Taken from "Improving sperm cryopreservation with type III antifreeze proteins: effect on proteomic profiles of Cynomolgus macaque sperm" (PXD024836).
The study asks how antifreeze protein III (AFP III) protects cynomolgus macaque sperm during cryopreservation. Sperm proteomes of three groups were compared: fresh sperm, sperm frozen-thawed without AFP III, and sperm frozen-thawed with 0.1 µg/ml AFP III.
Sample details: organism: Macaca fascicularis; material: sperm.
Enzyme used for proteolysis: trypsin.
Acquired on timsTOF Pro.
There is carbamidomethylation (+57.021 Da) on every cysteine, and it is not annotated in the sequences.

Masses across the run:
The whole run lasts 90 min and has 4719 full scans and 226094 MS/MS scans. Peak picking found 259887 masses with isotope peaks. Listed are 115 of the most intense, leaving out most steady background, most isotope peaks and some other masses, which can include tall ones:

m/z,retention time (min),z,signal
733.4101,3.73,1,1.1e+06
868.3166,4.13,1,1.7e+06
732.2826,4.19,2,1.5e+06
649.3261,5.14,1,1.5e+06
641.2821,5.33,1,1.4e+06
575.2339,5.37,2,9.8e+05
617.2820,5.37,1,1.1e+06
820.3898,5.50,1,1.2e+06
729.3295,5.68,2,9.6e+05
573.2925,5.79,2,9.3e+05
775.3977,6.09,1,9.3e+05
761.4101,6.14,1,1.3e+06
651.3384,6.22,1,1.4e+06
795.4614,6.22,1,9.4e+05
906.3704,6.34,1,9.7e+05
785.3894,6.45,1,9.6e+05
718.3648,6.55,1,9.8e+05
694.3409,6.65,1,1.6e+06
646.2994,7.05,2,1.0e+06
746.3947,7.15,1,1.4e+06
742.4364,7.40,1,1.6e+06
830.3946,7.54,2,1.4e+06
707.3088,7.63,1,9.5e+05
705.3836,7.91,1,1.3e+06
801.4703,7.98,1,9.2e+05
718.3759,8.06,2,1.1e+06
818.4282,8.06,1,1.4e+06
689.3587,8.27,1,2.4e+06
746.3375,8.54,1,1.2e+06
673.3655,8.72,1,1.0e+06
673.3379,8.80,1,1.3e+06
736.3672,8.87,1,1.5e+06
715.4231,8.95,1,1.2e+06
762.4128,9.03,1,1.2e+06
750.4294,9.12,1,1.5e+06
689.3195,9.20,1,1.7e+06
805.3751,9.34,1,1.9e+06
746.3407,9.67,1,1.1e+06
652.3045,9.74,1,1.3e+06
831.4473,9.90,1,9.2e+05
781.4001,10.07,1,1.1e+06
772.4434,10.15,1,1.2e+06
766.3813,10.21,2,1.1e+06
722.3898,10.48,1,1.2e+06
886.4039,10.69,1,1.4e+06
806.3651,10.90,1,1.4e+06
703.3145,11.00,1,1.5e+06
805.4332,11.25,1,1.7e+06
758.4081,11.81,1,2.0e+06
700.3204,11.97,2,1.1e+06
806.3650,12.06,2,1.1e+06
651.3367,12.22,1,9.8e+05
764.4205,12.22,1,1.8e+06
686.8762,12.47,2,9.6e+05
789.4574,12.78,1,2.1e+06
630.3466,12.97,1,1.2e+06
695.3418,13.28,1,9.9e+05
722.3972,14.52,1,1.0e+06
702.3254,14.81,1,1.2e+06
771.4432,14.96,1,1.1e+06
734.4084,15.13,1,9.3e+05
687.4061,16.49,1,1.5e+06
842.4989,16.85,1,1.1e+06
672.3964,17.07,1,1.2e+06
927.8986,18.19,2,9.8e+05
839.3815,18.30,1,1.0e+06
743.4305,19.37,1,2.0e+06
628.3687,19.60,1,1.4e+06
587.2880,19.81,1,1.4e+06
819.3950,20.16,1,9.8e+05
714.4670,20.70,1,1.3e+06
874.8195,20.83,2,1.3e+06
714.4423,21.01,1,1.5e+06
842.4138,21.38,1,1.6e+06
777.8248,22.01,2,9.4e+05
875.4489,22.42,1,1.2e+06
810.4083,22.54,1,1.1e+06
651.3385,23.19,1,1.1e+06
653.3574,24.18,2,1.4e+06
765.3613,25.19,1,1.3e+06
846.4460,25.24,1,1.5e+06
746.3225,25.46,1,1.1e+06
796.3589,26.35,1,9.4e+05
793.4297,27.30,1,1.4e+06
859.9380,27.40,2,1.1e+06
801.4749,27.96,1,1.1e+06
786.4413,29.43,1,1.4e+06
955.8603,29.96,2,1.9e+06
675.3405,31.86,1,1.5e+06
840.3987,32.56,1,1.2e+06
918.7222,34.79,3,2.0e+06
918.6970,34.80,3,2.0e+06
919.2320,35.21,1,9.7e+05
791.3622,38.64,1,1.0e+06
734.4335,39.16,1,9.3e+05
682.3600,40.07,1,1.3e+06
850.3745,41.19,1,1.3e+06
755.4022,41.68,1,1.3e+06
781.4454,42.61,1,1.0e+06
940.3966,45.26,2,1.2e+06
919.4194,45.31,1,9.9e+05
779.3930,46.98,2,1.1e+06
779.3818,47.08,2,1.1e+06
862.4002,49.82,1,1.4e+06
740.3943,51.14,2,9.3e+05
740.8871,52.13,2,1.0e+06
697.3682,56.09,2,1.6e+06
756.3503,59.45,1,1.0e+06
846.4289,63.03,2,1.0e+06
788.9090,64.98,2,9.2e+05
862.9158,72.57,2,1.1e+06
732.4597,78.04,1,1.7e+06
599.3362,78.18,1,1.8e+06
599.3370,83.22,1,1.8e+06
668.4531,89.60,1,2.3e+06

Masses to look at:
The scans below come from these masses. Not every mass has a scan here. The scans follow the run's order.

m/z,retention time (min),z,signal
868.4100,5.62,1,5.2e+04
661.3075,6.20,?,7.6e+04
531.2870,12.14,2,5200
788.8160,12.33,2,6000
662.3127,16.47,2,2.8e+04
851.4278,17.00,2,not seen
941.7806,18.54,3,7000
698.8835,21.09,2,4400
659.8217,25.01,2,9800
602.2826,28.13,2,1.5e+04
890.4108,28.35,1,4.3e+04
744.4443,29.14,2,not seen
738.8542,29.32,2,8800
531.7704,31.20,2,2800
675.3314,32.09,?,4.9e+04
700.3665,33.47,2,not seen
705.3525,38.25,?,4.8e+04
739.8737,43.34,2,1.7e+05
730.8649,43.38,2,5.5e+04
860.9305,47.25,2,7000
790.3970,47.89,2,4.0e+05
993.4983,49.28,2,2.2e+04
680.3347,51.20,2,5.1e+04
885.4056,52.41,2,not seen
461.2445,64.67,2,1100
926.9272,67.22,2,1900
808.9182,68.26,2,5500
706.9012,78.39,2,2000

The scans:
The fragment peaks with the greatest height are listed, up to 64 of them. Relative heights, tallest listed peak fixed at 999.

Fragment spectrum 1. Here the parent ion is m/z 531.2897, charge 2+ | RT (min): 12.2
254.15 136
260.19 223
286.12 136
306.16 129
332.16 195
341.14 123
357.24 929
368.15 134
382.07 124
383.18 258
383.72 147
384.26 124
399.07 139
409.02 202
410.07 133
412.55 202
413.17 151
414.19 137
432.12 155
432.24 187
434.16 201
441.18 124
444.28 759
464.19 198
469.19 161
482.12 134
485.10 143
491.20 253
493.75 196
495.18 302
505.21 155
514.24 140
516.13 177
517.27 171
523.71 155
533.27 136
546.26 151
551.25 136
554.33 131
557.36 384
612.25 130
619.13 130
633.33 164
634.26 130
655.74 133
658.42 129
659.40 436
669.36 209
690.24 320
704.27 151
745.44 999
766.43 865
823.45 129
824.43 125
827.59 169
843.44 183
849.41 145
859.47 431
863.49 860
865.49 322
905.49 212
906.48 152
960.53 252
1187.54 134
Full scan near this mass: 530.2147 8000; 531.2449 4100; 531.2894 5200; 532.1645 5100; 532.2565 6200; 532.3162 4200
What each peak is: 260.19 is y2 | 357.24 is y3 | 444.28 is y4 | 557.36 is y5 | 658.42 is y6 | 745.44 is y7 | 859.47 is y8 | 960.53 is y9 | 505.21 is b5
Top hit: TTNSTLSPLK
Match confidence: high

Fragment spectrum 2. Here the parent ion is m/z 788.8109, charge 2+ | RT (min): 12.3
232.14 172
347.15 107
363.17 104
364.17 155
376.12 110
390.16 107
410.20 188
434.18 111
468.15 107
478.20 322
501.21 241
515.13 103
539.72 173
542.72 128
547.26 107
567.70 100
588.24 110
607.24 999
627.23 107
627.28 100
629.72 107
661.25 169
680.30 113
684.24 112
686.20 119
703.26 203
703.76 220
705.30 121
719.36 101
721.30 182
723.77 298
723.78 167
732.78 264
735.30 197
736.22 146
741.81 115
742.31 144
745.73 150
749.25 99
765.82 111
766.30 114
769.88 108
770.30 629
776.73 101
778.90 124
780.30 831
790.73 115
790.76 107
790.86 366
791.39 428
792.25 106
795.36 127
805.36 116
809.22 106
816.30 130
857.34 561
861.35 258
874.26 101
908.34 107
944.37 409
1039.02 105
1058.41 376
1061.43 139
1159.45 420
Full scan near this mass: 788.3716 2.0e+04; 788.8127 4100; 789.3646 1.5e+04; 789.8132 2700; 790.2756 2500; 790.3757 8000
What each peak is: 232.14 is y2 | 363.17 is y3 | 478.20 is y4 | 607.24 is y5 | 770.30 is y6 | 857.34 is y7 | 944.37 is y8 | 1058.41 is y9 | 1159.45 is y10 | 703.76 is y12^2+ | 723.77 is y13-NH3^2+ | 501.21 is b5-H2O | 703.26 is b7-NH3 | 780.30 is parent-NH3^2+ | 376.12 is internal CTN
Top hit: IGSCTNSSYEDMGR
Match confidence: high

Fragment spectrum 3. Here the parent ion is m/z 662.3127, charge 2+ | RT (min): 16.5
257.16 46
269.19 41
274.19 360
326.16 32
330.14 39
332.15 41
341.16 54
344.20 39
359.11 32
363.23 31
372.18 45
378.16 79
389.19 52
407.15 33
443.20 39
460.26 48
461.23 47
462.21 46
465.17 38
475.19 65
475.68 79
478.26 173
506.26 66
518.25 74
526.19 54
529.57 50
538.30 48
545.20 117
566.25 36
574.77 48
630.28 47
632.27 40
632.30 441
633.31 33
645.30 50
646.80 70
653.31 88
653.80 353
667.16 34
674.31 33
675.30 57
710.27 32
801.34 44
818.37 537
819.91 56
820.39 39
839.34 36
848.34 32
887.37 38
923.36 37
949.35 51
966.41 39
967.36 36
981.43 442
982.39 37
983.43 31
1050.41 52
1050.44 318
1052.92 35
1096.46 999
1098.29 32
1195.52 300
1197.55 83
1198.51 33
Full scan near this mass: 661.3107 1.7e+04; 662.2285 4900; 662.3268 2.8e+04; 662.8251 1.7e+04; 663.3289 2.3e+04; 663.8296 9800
What each peak is: 274.19 is y2 | 518.25 is y4 | 632.30 is y5 | 818.37 is y6 | 981.43 is y7 | 1096.46 is y8 | 1195.52 is y9 | 506.26 is b4 | 1050.44 is b8 | 257.16 is y2-NH3 | 372.18 is y3-NH3 | 801.34 is y6-NH3 | 326.16 is b3-NH3 | 674.31 is b5-H2O | 675.30 is b5-NH3 | 566.25 is b9-H2O^2+ | 478.26 is a4 | 653.31 is parent-H2O^2+ | 653.80 is parent-NH3^2+ | 359.11 is internal NED | 378.16 is internal VDY | 465.17 is internal DYW | 545.20 is internal WNED
Top hit: KVDYWNEDVR
Match confidence: high

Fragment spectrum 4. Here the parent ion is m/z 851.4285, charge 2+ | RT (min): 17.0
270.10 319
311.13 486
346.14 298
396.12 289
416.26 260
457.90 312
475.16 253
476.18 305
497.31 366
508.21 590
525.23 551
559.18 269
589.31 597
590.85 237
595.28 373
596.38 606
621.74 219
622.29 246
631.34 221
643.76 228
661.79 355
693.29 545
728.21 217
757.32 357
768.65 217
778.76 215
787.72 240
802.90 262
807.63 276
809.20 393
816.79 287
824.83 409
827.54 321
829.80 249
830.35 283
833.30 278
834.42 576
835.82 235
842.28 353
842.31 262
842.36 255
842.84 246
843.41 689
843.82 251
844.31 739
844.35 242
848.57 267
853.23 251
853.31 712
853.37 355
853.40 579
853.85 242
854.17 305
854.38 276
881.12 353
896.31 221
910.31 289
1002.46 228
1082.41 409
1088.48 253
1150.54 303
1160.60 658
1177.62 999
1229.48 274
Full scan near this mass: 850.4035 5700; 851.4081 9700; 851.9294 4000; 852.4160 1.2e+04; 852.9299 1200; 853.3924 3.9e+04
What each peak is: 497.31 is y4 | 596.38 is y5 | 1177.62 is y11 | 589.31 is y11^2+ | 802.90 is y15^2+ | 525.23 is b5 | 622.29 is b6 | 1160.60 is y11-NH3 | 508.21 is b5-NH3 | 1088.48 is b11-H2O
Top hit: PQNANPPSGQDVPRPK
Match confidence: medium

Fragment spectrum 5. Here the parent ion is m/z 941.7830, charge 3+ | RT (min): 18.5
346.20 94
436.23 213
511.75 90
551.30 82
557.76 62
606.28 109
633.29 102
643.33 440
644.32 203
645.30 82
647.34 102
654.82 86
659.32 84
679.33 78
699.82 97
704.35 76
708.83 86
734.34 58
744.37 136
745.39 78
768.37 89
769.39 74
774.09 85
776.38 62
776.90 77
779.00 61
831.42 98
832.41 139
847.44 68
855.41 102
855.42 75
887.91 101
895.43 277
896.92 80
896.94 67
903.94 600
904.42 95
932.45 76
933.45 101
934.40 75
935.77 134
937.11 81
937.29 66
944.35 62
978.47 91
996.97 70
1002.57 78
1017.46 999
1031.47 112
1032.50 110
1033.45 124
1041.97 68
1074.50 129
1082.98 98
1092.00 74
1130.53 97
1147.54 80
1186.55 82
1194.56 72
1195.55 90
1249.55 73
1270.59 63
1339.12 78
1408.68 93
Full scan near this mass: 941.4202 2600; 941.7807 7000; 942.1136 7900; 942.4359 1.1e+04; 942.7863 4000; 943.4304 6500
What each peak is: 346.20 is y3 | 643.33 is y6 | 744.37 is y7 | 708.83 is y13^2+ | 855.42 is y16^2+ | 903.94 is y17^2+ | 1194.56 is y24^2+ | 436.23 is b4 | 734.34 is b8 | 831.42 is b9 | 1017.46 is b11 | 557.76 is b12^2+ | 606.28 is b13^2+ | 654.82 is b14^2+ | 704.35 is b15^2+ | 768.37 is b16^2+ | 832.41 is b17^2+ | 896.94 is b18^2+ | 932.45 is b19^2+ | 996.97 is b20^2+ | 1339.12 is b27^2+ | 1270.59 is y12-H2O | 699.82 is y13-H2O^2+ | 895.43 is y17-NH3^2+ | 659.32 is b7-H2O | 887.91 is b18-H2O^2+ | 1031.47 is b21-H2O^2+ | 1130.53 is b23-H2O^2+ | 1195.55 is b24-NH3^2+ | 935.77 is parent-H2O^3+ | 679.33 is internal PPVQQE
Top hit: HVAQPGSGPGEPPPVQQEAESTPEAQAK
Match confidence: high

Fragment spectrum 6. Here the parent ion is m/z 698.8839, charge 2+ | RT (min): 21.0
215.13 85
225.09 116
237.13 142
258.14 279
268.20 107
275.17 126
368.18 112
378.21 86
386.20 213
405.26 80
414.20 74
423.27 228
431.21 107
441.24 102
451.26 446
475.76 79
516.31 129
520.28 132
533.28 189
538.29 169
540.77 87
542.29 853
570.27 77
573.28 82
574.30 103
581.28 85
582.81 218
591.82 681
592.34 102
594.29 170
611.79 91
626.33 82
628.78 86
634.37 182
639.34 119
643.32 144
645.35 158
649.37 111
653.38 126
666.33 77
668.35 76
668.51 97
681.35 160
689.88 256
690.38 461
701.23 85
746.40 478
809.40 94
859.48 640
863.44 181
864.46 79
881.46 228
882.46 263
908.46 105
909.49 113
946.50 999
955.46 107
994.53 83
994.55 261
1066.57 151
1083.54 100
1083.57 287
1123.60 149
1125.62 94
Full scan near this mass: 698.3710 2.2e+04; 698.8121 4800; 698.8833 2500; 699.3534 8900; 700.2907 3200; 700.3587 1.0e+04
What each peak is: 275.17 is y2 | 516.31 is y4 | 645.35 is y5 | 746.40 is y6 | 859.48 is y7 | 946.50 is y8 | 1083.57 is y9 | 542.29 is y9^2+ | 591.82 is y10^2+ | 215.13 is b2 | 451.26 is b4 | 538.29 is b5 | 881.46 is b8 | 441.24 is b8^2+ | 994.55 is b9 | 258.14 is y2-NH3 | 386.20 is y3-NH3 | 533.28 is y9-H2O^2+ | 582.81 is y10-H2O^2+ | 520.28 is b5-H2O | 423.27 is a4 | 689.88 is parent-H2O^2+ | 690.38 is parent-NH3^2+ | 225.09 is internal HS | 237.13 is internal VH | 431.21 is internal SITE
Top hit: TLVHSITELQQK
Match confidence: high

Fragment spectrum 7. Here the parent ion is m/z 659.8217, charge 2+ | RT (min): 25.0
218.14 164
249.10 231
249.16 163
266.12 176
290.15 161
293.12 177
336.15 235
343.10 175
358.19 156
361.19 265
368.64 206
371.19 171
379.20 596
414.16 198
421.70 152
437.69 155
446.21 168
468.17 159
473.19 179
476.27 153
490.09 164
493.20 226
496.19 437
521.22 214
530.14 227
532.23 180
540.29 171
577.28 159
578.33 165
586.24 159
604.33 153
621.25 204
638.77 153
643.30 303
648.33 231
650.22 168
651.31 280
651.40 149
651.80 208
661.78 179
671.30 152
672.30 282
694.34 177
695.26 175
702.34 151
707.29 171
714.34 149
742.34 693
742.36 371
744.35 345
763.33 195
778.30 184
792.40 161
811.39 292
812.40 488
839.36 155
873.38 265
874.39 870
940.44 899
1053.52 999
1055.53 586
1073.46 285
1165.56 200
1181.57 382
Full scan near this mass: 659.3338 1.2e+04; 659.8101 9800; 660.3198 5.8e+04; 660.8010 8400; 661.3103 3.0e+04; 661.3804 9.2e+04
What each peak is: 648.33 is y6 | 811.39 is y7 | 940.44 is y8 | 1053.52 is y9 | 1181.57 is y10 | 266.12 is b2 | 379.20 is b3 | 671.30 is b5 | 336.15 is b5^2+ | 742.34 is b6 | 873.38 is b7 | 1073.46 is b9 | 249.10 is b2-NH3 | 361.19 is b3-H2O | 493.20 is b8-NH3^2+ | 651.31 is parent-NH3^2+ | 371.19 is internal QIE
Top hit: HQIEYAMEAVK
Match confidence: high

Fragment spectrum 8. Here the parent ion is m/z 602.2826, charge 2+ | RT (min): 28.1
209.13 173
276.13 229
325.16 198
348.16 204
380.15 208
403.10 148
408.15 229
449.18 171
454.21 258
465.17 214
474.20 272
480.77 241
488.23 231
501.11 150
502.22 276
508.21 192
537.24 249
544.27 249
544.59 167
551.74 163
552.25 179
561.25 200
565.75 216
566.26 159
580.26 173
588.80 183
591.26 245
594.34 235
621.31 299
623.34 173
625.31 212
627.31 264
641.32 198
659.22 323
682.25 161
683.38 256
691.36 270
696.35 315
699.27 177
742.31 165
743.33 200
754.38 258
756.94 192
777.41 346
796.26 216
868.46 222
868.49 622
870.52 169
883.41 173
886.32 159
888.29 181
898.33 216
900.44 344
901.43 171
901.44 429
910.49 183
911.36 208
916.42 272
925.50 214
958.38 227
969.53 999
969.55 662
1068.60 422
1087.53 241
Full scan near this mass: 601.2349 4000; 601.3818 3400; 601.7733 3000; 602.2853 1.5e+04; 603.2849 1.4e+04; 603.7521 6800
What each peak is: 625.31 is y5 | 696.35 is y6 | 900.44 is y8 | 508.21 is b5 | 742.31 is b7 | 958.38 is b9 | 883.41 is y8-NH3 | 276.13 is a3
Top hit: AS(-h2o)YFGAYDTVK
Match confidence: low

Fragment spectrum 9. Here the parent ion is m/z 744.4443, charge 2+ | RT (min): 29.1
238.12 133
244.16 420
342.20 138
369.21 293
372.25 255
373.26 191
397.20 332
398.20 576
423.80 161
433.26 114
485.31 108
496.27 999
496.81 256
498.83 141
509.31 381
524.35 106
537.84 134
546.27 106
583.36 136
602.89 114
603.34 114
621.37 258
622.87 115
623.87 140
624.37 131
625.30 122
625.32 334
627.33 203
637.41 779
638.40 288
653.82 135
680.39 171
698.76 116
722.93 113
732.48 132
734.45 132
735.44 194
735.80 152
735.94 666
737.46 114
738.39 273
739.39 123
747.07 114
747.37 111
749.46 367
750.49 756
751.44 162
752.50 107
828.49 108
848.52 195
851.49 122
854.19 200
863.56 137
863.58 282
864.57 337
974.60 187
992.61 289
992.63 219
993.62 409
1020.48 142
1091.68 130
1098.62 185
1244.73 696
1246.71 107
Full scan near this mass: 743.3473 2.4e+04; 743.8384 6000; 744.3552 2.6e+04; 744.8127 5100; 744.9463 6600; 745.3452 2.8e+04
What each peak is: 244.16 is y2 | 372.25 is y3 | 509.31 is y4 | 637.41 is y5 | 750.49 is y6 | 863.58 is y7 | 992.61 is y8 | 496.81 is y8^2+ | 1091.68 is y9 | 602.89 is y10^2+ | 638.40 is y11^2+ | 397.20 is b4 | 496.27 is b5 | 625.32 is b6 | 738.39 is b7 | 851.49 is b8 | 1244.73 is b11 | 622.87 is b11^2+ | 974.60 is y8-H2O | 537.84 is y9-NH3^2+ | 1098.62 is b10-H2O | 369.21 is a4 | 735.44 is parent-H2O^2+ | 735.94 is parent-NH3^2+ | 342.20 is internal LVE
Top hit: (pyro)-QTALVELLKHKPK
Match confidence: high

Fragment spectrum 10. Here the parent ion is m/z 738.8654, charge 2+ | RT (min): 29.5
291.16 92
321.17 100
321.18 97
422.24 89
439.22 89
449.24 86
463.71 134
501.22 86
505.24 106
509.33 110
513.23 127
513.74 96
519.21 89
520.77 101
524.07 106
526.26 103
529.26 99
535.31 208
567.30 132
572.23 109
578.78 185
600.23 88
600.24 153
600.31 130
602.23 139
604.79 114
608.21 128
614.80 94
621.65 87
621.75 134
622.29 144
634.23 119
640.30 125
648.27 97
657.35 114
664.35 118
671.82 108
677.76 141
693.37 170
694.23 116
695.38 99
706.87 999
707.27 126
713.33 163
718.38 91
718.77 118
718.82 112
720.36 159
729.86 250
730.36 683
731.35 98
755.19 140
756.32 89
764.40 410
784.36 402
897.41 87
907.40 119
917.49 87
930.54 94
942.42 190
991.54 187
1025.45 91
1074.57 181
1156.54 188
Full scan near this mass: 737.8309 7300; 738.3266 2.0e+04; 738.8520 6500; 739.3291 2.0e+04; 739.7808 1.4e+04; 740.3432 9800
What each peak is: 321.18 is y3 | 535.31 is y5 | 693.37 is y7 | 764.40 is y8 | 991.54 is y10 | 600.24 is b5 | 713.33 is b6 | 784.36 is b7 | 942.42 is b9 | 720.36 is b7-CH4SO | 706.87 is parent-CH4SO^2+ | 729.86 is parent-H2O^2+ | 730.36 is parent-NH3^2+
Top hit: QD(-h2o)LM(ox)NIAGTTLSSK
Match confidence: low

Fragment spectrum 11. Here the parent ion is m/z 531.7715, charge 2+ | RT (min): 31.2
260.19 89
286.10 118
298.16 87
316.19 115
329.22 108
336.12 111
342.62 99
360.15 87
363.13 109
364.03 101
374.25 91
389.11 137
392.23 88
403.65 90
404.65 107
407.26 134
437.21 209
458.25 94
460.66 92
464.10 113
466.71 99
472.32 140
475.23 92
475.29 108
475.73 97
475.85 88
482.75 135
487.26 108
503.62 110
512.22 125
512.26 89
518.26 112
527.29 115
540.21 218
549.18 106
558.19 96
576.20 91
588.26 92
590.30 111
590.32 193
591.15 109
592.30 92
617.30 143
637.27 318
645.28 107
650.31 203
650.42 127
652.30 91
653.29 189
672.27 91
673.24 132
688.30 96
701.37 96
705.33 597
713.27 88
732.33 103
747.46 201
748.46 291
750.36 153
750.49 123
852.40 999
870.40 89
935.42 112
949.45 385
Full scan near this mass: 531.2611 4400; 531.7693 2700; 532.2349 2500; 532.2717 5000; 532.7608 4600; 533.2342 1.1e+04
What each peak is: 374.25 is y3 | 475.29 is y4 | 590.32 is y5 | 705.33 is y6 | 852.40 is y7 | 949.45 is y8 | 475.23 is y8^2+ | 588.26 is b5 | 688.30 is y6-NH3 | 466.71 is y8-NH3^2+ | 360.15 is internal PFD | 475.73 is y8^2+ 13C
Top hit: LPFDDTNLK
Match confidence: high

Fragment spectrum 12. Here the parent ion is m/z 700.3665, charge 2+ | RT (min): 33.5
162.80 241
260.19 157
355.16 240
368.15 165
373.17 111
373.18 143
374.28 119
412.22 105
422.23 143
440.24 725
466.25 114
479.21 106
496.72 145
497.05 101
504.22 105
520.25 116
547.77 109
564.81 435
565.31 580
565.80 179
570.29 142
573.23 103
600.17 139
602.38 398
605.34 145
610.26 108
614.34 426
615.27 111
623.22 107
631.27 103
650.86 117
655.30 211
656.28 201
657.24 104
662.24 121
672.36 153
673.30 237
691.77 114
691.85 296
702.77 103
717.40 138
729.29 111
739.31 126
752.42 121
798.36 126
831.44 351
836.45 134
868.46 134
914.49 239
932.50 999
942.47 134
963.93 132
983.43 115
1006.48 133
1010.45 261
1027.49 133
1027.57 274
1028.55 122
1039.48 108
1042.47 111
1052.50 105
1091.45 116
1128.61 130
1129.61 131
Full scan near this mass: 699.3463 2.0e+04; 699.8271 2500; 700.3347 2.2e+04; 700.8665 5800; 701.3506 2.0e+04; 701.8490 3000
What each peak is: 260.19 is y2 | 602.38 is y6 | 717.40 is y7 | 831.44 is y8 | 914.49 is y9 | 1027.57 is y10 | 1128.61 is y11 | 564.81 is y11^2+ | 614.34 is y12^2+ | 373.17 is b4 | 798.36 is b8 | 605.34 is y12-H2O^2+ | 355.16 is b4-H2O | 1010.45 is b11-NH3 | 691.85 is parent-NH3^2+ | 412.22 is internal TIT(-h2o)N | 565.31 is y11^2+ 13C | 1129.61 is y11 13C
Top hit: GDVTIT(-h2o)NDGATILK
Match confidence: medium

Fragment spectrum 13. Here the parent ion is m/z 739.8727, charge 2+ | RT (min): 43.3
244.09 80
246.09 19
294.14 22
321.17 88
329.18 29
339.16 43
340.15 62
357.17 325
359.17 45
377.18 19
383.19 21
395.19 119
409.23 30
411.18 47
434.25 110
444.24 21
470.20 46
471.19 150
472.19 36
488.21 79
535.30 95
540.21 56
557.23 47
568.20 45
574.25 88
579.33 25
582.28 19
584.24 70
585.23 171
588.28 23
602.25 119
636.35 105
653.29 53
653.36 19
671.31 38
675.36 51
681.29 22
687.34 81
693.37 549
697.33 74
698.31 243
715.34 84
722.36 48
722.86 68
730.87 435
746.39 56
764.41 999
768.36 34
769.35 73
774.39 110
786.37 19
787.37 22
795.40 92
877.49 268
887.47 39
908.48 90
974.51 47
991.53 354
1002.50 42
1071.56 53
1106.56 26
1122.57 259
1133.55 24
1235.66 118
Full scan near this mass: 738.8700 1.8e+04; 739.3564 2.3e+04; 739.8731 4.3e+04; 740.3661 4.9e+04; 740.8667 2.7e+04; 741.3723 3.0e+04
What each peak is: 321.17 is y3 | 434.25 is y4 | 535.30 is y5 | 636.35 is y6 | 693.37 is y7 | 764.41 is y8 | 877.49 is y9 | 991.53 is y10 | 1122.57 is y11 | 1235.66 is y12 | 244.09 is b2 | 357.17 is b3 | 488.21 is b4 | 602.25 is b5 | 715.34 is b6 | 786.37 is b7 | 675.36 is y7-H2O | 746.39 is y8-H2O | 974.51 is y10-NH3 | 339.16 is b3-H2O | 340.15 is b3-NH3 | 470.20 is b4-H2O | 584.24 is b5-H2O | 585.23 is b5-NH3 | 697.33 is b6-H2O | 698.31 is b6-NH3 | 768.36 is b7-H2O | 769.35 is b7-NH3 | 329.18 is a3 | 687.34 is a6 | 730.87 is parent-H2O^2+ | 246.09 is internal MN | 359.17 is internal LMN
Top hit: QDLMNIAGTTLSSK
Match confidence: high

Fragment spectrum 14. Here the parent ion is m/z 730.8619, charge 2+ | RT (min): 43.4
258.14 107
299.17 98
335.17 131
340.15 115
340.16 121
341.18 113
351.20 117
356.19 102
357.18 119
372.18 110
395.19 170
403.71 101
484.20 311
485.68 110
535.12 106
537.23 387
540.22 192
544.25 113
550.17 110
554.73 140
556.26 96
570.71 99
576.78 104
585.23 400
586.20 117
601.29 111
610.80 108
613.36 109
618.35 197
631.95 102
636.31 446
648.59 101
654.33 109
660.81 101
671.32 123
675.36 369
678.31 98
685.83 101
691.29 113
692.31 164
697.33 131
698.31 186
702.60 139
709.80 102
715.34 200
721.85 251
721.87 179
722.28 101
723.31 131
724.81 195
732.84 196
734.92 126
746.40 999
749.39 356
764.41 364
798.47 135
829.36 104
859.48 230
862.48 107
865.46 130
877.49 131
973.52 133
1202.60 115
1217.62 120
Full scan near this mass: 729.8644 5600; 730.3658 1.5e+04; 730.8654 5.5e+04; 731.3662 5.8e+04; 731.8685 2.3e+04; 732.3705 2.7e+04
What each peak is: 618.35 is y6 | 675.36 is y7 | 746.40 is y8 | 859.48 is y9 | 973.52 is y10 | 1217.62 is y12 | 357.18 is b3 | 715.34 is b6 | 340.15 is b3-NH3 | 585.23 is b5-NH3 | 697.33 is b6-H2O | 698.31 is b6-NH3 | 721.87 is parent-H2O^2+ | 299.17 is internal NIA | 356.19 is internal NIAG
Top hit: QDLMNIAGT(-h2o)TLSSK
Match confidence: very low
Other candidates: QDLMNIAGTT(-h2o)LSSK, very low; QDLMNIAGTTLSS(-h2o)K, very low; QDLMNIAGTTLS(-h2o)SK, very low

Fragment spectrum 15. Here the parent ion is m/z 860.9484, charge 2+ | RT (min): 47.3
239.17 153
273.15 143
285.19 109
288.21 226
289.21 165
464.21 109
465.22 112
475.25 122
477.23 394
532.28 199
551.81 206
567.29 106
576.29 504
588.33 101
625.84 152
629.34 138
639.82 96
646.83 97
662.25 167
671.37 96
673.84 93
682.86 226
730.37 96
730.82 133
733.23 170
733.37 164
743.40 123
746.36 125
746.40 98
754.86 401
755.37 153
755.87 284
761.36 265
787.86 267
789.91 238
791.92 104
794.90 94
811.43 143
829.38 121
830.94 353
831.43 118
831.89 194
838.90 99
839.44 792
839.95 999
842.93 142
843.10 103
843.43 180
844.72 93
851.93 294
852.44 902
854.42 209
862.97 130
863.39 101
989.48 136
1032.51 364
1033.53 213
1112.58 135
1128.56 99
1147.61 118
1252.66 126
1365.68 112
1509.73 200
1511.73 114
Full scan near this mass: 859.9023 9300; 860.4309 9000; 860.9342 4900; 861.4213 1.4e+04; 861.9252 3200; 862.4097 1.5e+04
What each peak is: none
Top hit: unidentified

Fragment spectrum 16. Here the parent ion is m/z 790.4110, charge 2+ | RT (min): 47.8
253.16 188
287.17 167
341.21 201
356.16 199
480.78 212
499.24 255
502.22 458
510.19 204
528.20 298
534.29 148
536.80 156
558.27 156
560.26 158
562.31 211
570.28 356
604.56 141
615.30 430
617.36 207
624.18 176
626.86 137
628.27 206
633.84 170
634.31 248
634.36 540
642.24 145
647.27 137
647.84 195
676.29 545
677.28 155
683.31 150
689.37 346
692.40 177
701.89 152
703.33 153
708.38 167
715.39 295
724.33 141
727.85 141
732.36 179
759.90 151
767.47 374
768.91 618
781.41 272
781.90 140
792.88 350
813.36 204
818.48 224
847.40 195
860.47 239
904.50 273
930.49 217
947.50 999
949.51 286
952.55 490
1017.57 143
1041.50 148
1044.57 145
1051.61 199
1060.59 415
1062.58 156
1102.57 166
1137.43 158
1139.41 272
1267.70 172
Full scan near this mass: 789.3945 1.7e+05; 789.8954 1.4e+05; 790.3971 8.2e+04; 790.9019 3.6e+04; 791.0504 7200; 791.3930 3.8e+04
What each peak is: 689.37 is y6 | 860.47 is y7 | 947.50 is y8 | 1060.59 is y9 | 647.84 is y11^2+ | 502.22 is b5-H2O | 781.41 is parent-H2O^2+ | 781.90 is parent-NH3^2+
Top hit: GDLSFLSK(carb)QAETIK
Match confidence: very low
Other candidates: GDLSFLSKQAETIK(carb), very low

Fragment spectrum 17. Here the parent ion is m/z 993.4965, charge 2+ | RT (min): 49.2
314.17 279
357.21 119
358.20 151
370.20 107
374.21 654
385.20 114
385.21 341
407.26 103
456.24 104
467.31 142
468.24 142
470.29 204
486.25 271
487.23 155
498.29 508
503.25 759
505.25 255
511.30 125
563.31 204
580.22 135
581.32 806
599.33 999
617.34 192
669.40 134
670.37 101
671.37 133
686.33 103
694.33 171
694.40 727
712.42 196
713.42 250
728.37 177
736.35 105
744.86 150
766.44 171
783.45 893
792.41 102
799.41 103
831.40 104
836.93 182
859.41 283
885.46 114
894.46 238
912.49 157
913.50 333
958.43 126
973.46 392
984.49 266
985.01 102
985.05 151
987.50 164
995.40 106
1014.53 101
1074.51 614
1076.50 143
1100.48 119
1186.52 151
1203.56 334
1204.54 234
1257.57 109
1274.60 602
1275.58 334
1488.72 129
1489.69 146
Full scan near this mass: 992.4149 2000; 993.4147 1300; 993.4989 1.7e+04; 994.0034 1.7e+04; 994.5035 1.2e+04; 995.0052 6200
What each peak is: 374.21 is y3 | 503.25 is y4 | 859.41 is y7 | 973.46 is y8 | 1074.51 is y9 | 1203.56 is y10 | 1274.60 is y11 | 694.33 is y12^2+ | 1488.72 is y13 | 744.86 is y13^2+ | 836.93 is y15^2+ | 314.17 is b3 | 385.21 is b4 | 498.29 is b5 | 599.33 is b6 | 712.42 is b7 | 783.45 is b8 | 912.49 is b9 | 1186.52 is y10-NH3 | 1257.57 is y11-NH3 | 736.35 is y13-NH3^2+ | 792.41 is y14-H2O^2+ | 581.32 is b6-H2O | 694.40 is b7-H2O | 357.21 is a4 | 470.29 is a5 | 984.49 is parent-H2O^2+ | 985.01 is parent-NH3^2+
Top hit: EAIALTIAETNNELEAQR
Match confidence: high

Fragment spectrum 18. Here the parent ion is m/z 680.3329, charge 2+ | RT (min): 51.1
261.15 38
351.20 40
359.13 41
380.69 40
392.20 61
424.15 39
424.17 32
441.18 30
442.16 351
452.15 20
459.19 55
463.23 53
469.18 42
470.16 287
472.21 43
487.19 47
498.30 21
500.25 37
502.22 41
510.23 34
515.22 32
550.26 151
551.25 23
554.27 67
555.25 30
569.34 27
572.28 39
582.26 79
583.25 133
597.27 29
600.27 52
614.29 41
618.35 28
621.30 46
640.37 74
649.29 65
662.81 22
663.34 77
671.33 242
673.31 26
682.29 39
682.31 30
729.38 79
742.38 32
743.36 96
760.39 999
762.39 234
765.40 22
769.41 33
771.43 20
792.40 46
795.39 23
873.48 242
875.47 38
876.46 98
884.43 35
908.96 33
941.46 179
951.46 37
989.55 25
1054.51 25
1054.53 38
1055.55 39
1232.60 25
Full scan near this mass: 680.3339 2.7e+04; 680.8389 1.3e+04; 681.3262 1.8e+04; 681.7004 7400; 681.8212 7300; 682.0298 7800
What each peak is: 261.15 is y2 | 463.23 is y4 | 550.26 is y5 | 663.34 is y6 | 760.39 is y7 | 873.48 is y8 | 487.19 is b4 | 600.27 is b5 | 742.38 is y7-H2O | 743.36 is y7-NH3 | 469.18 is b4-H2O | 470.16 is b4-NH3 | 582.26 is b5-H2O | 583.25 is b5-NH3 | 792.40 is b7-H2O | 459.19 is a4 | 572.28 is a5 | 671.33 is parent-H2O^2+ | 359.13 is internal N(deam)GW | 472.21 is internal N(deam)GWL | 500.25 is internal PISAM | 614.29 is internal PISAMN
Top hit: QN(deam)GWLPISAMNK
Match confidence: high

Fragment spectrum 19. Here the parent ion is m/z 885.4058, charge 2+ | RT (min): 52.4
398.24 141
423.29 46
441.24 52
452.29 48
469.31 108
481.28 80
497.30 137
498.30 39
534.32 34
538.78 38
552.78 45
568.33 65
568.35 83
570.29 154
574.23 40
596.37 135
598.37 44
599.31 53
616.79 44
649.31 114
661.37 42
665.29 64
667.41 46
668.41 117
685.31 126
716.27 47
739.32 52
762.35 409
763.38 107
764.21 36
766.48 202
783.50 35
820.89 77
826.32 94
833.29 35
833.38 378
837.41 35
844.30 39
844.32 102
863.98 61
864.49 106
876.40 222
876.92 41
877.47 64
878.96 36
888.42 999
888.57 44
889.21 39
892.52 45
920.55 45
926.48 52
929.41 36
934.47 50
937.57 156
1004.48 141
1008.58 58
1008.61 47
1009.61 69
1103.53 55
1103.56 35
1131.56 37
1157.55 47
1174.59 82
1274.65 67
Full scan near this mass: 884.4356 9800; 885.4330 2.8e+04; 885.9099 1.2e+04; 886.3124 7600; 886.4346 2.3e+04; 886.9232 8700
What each peak is: 441.24 is y3 | 570.29 is y4 | 685.31 is y5 | 926.48 is y7 | 649.31 is y10^2+ | 763.38 is y12^2+ | 820.89 is y13^2+ | 716.27 is b6 | 844.32 is b7 | 665.29 is b11^2+ | 826.32 is b7-H2O | 876.40 is parent-H2O^2+
Top hit: EDLDENQLKDEFFK
Match confidence: high

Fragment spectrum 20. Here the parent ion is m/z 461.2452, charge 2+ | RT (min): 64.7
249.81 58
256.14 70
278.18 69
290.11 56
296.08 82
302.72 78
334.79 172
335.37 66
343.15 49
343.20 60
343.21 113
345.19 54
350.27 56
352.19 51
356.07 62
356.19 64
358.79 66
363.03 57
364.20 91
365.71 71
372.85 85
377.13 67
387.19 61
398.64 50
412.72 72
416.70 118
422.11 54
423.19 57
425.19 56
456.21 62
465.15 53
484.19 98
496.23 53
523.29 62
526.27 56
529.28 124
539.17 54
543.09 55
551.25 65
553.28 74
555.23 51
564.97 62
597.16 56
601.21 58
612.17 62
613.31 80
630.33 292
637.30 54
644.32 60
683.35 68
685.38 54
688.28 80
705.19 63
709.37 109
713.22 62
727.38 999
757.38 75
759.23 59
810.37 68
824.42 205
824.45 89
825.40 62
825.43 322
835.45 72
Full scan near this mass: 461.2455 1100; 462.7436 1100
What each peak is: 343.21 is y3 | 529.28 is y4 | 630.33 is y5 | 727.38 is y6 | 364.20 is y6^2+ | 824.45 is y7 | 412.72 is y7^2+ | 613.31 is y5-NH3 | 709.37 is y6-H2O | 553.28 is internal PPTWA
Top hit: PPPTWAPR
Match confidence: high

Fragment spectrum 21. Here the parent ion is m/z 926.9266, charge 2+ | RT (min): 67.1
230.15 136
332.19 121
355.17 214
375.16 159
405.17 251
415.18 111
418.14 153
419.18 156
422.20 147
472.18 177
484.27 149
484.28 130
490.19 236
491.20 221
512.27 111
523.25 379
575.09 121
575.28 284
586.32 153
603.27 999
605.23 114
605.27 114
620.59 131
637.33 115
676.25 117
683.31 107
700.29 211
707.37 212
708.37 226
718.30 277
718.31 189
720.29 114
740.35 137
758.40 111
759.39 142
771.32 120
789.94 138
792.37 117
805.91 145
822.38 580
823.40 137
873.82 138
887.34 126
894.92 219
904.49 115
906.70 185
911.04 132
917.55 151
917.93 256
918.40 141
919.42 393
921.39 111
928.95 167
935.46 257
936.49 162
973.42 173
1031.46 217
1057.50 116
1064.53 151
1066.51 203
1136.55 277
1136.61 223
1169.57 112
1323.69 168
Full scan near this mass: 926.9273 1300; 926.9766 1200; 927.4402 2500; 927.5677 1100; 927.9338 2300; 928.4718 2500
What each peak is: 422.20 is y3 | 523.25 is y4 | 707.37 is y6 | 822.38 is y7 | 935.46 is y8 | 1064.53 is y9 | 375.16 is b3 | 490.19 is b4 | 603.27 is b5 | 718.31 is b6 | 918.40 is b8 | 1031.46 is b9 | 230.15 is y2-CH4SO | 405.17 is y3-NH3 | 758.40 is y7-CH4SO | 472.18 is b4-H2O | 700.29 is b6-H2O | 771.32 is b7-H2O | 575.28 is a5 | 894.92 is parent-CH4SO^2+ | 917.93 is parent-H2O^2+
Top hit: CLTDLDAEIDALTQM(ox)K
Match confidence: high

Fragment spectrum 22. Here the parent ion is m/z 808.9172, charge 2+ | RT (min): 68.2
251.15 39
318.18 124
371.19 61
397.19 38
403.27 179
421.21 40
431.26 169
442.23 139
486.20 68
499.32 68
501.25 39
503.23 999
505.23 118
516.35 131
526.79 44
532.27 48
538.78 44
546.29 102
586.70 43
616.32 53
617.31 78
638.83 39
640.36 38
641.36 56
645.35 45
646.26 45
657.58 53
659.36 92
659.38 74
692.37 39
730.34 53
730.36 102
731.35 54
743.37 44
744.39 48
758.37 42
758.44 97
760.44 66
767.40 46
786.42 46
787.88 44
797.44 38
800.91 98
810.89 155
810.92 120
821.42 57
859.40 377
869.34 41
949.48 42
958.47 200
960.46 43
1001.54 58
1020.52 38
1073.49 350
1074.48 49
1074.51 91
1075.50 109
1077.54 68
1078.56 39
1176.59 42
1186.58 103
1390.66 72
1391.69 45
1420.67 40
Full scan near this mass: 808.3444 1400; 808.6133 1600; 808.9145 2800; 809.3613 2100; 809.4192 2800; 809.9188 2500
What each peak is: 503.23 is y4 | 616.32 is y5 | 730.36 is y6 | 859.40 is y7 | 958.47 is y8 | 1073.49 is y9 | 1186.58 is y10 | 1390.66 is y12 | 431.26 is b4 | 659.38 is b6 | 758.44 is b7 | 486.20 is y4-NH3 | 421.21 is y7-H2O^2+ | 743.37 is y13-H2O^2+ | 641.36 is b6-H2O | 403.27 is a4 | 318.18 is internal LGF
Top hit: LLGFLDVENIPCAR
Match confidence: high

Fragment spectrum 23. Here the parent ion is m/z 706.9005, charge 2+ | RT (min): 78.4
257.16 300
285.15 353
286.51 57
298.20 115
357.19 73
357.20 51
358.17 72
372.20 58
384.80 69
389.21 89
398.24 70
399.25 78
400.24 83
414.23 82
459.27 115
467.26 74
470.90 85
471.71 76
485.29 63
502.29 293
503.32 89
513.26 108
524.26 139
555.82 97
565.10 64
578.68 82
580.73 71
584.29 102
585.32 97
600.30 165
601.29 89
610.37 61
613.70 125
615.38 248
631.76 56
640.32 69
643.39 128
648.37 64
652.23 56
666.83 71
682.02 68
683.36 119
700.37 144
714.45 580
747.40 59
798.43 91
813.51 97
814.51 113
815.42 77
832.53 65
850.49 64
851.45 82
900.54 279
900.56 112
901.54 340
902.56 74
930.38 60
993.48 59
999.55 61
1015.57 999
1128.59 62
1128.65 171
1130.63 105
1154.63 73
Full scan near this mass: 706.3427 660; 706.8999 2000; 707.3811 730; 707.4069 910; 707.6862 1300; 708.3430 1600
What each peak is: 389.21 is y4 | 502.29 is y5 | 615.38 is y6 | 714.45 is y7 | 813.51 is y8 | 900.56 is y9 | 1015.57 is y10 | 1128.65 is y11 | 285.15 is b3 | 398.24 is b4 | 513.26 is b5 | 600.30 is b6 | 798.43 is b8 | 555.82 is y11-H2O^2+ | 648.37 is y13-NH3^2+ | 257.16 is a3 | 399.25 is internal SVVI
Top hit: (carb)-GALLDSVVILGGQK
Match confidence: fairly high

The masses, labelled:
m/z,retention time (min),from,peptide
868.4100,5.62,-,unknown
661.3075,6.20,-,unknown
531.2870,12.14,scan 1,TTNSTLSPLK
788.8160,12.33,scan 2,IGSCTNSSYEDMGR
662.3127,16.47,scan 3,KVDYWNEDVR
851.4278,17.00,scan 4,PQNANPPSGQDVPRPK (uncertain)
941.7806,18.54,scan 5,HVAQPGSGPGEPPPVQQEAESTPEAQAK
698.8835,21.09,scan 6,TLVHSITELQQK
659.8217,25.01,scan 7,HQIEYAMEAVK
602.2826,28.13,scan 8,AS(-h2o)YFGAYDTVK (only a guess)
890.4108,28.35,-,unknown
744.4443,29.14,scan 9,(pyro)-QTALVELLKHKPK
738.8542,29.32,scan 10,QD(-h2o)LM(ox)NIAGTTLSSK (only a guess)
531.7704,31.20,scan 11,LPFDDTNLK
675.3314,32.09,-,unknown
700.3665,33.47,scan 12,GDVTIT(-h2o)NDGATILK (uncertain)
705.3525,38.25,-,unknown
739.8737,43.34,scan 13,QDLMNIAGTTLSSK
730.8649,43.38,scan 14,QDLMNIAGT(-h2o)TLSSK (only a guess)
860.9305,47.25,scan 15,unknown
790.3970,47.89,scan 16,GDLSFLSK(carb)QAETIK (only a guess)
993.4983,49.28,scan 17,EAIALTIAETNNELEAQR
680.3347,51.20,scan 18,QN(deam)GWLPISAMNK
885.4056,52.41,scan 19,EDLDENQLKDEFFK
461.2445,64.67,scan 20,PPPTWAPR
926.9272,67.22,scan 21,CLTDLDAEIDALTQM(ox)K
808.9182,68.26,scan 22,LLGFLDVENIPCAR
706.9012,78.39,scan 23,(carb)-GALLDSVVILGGQK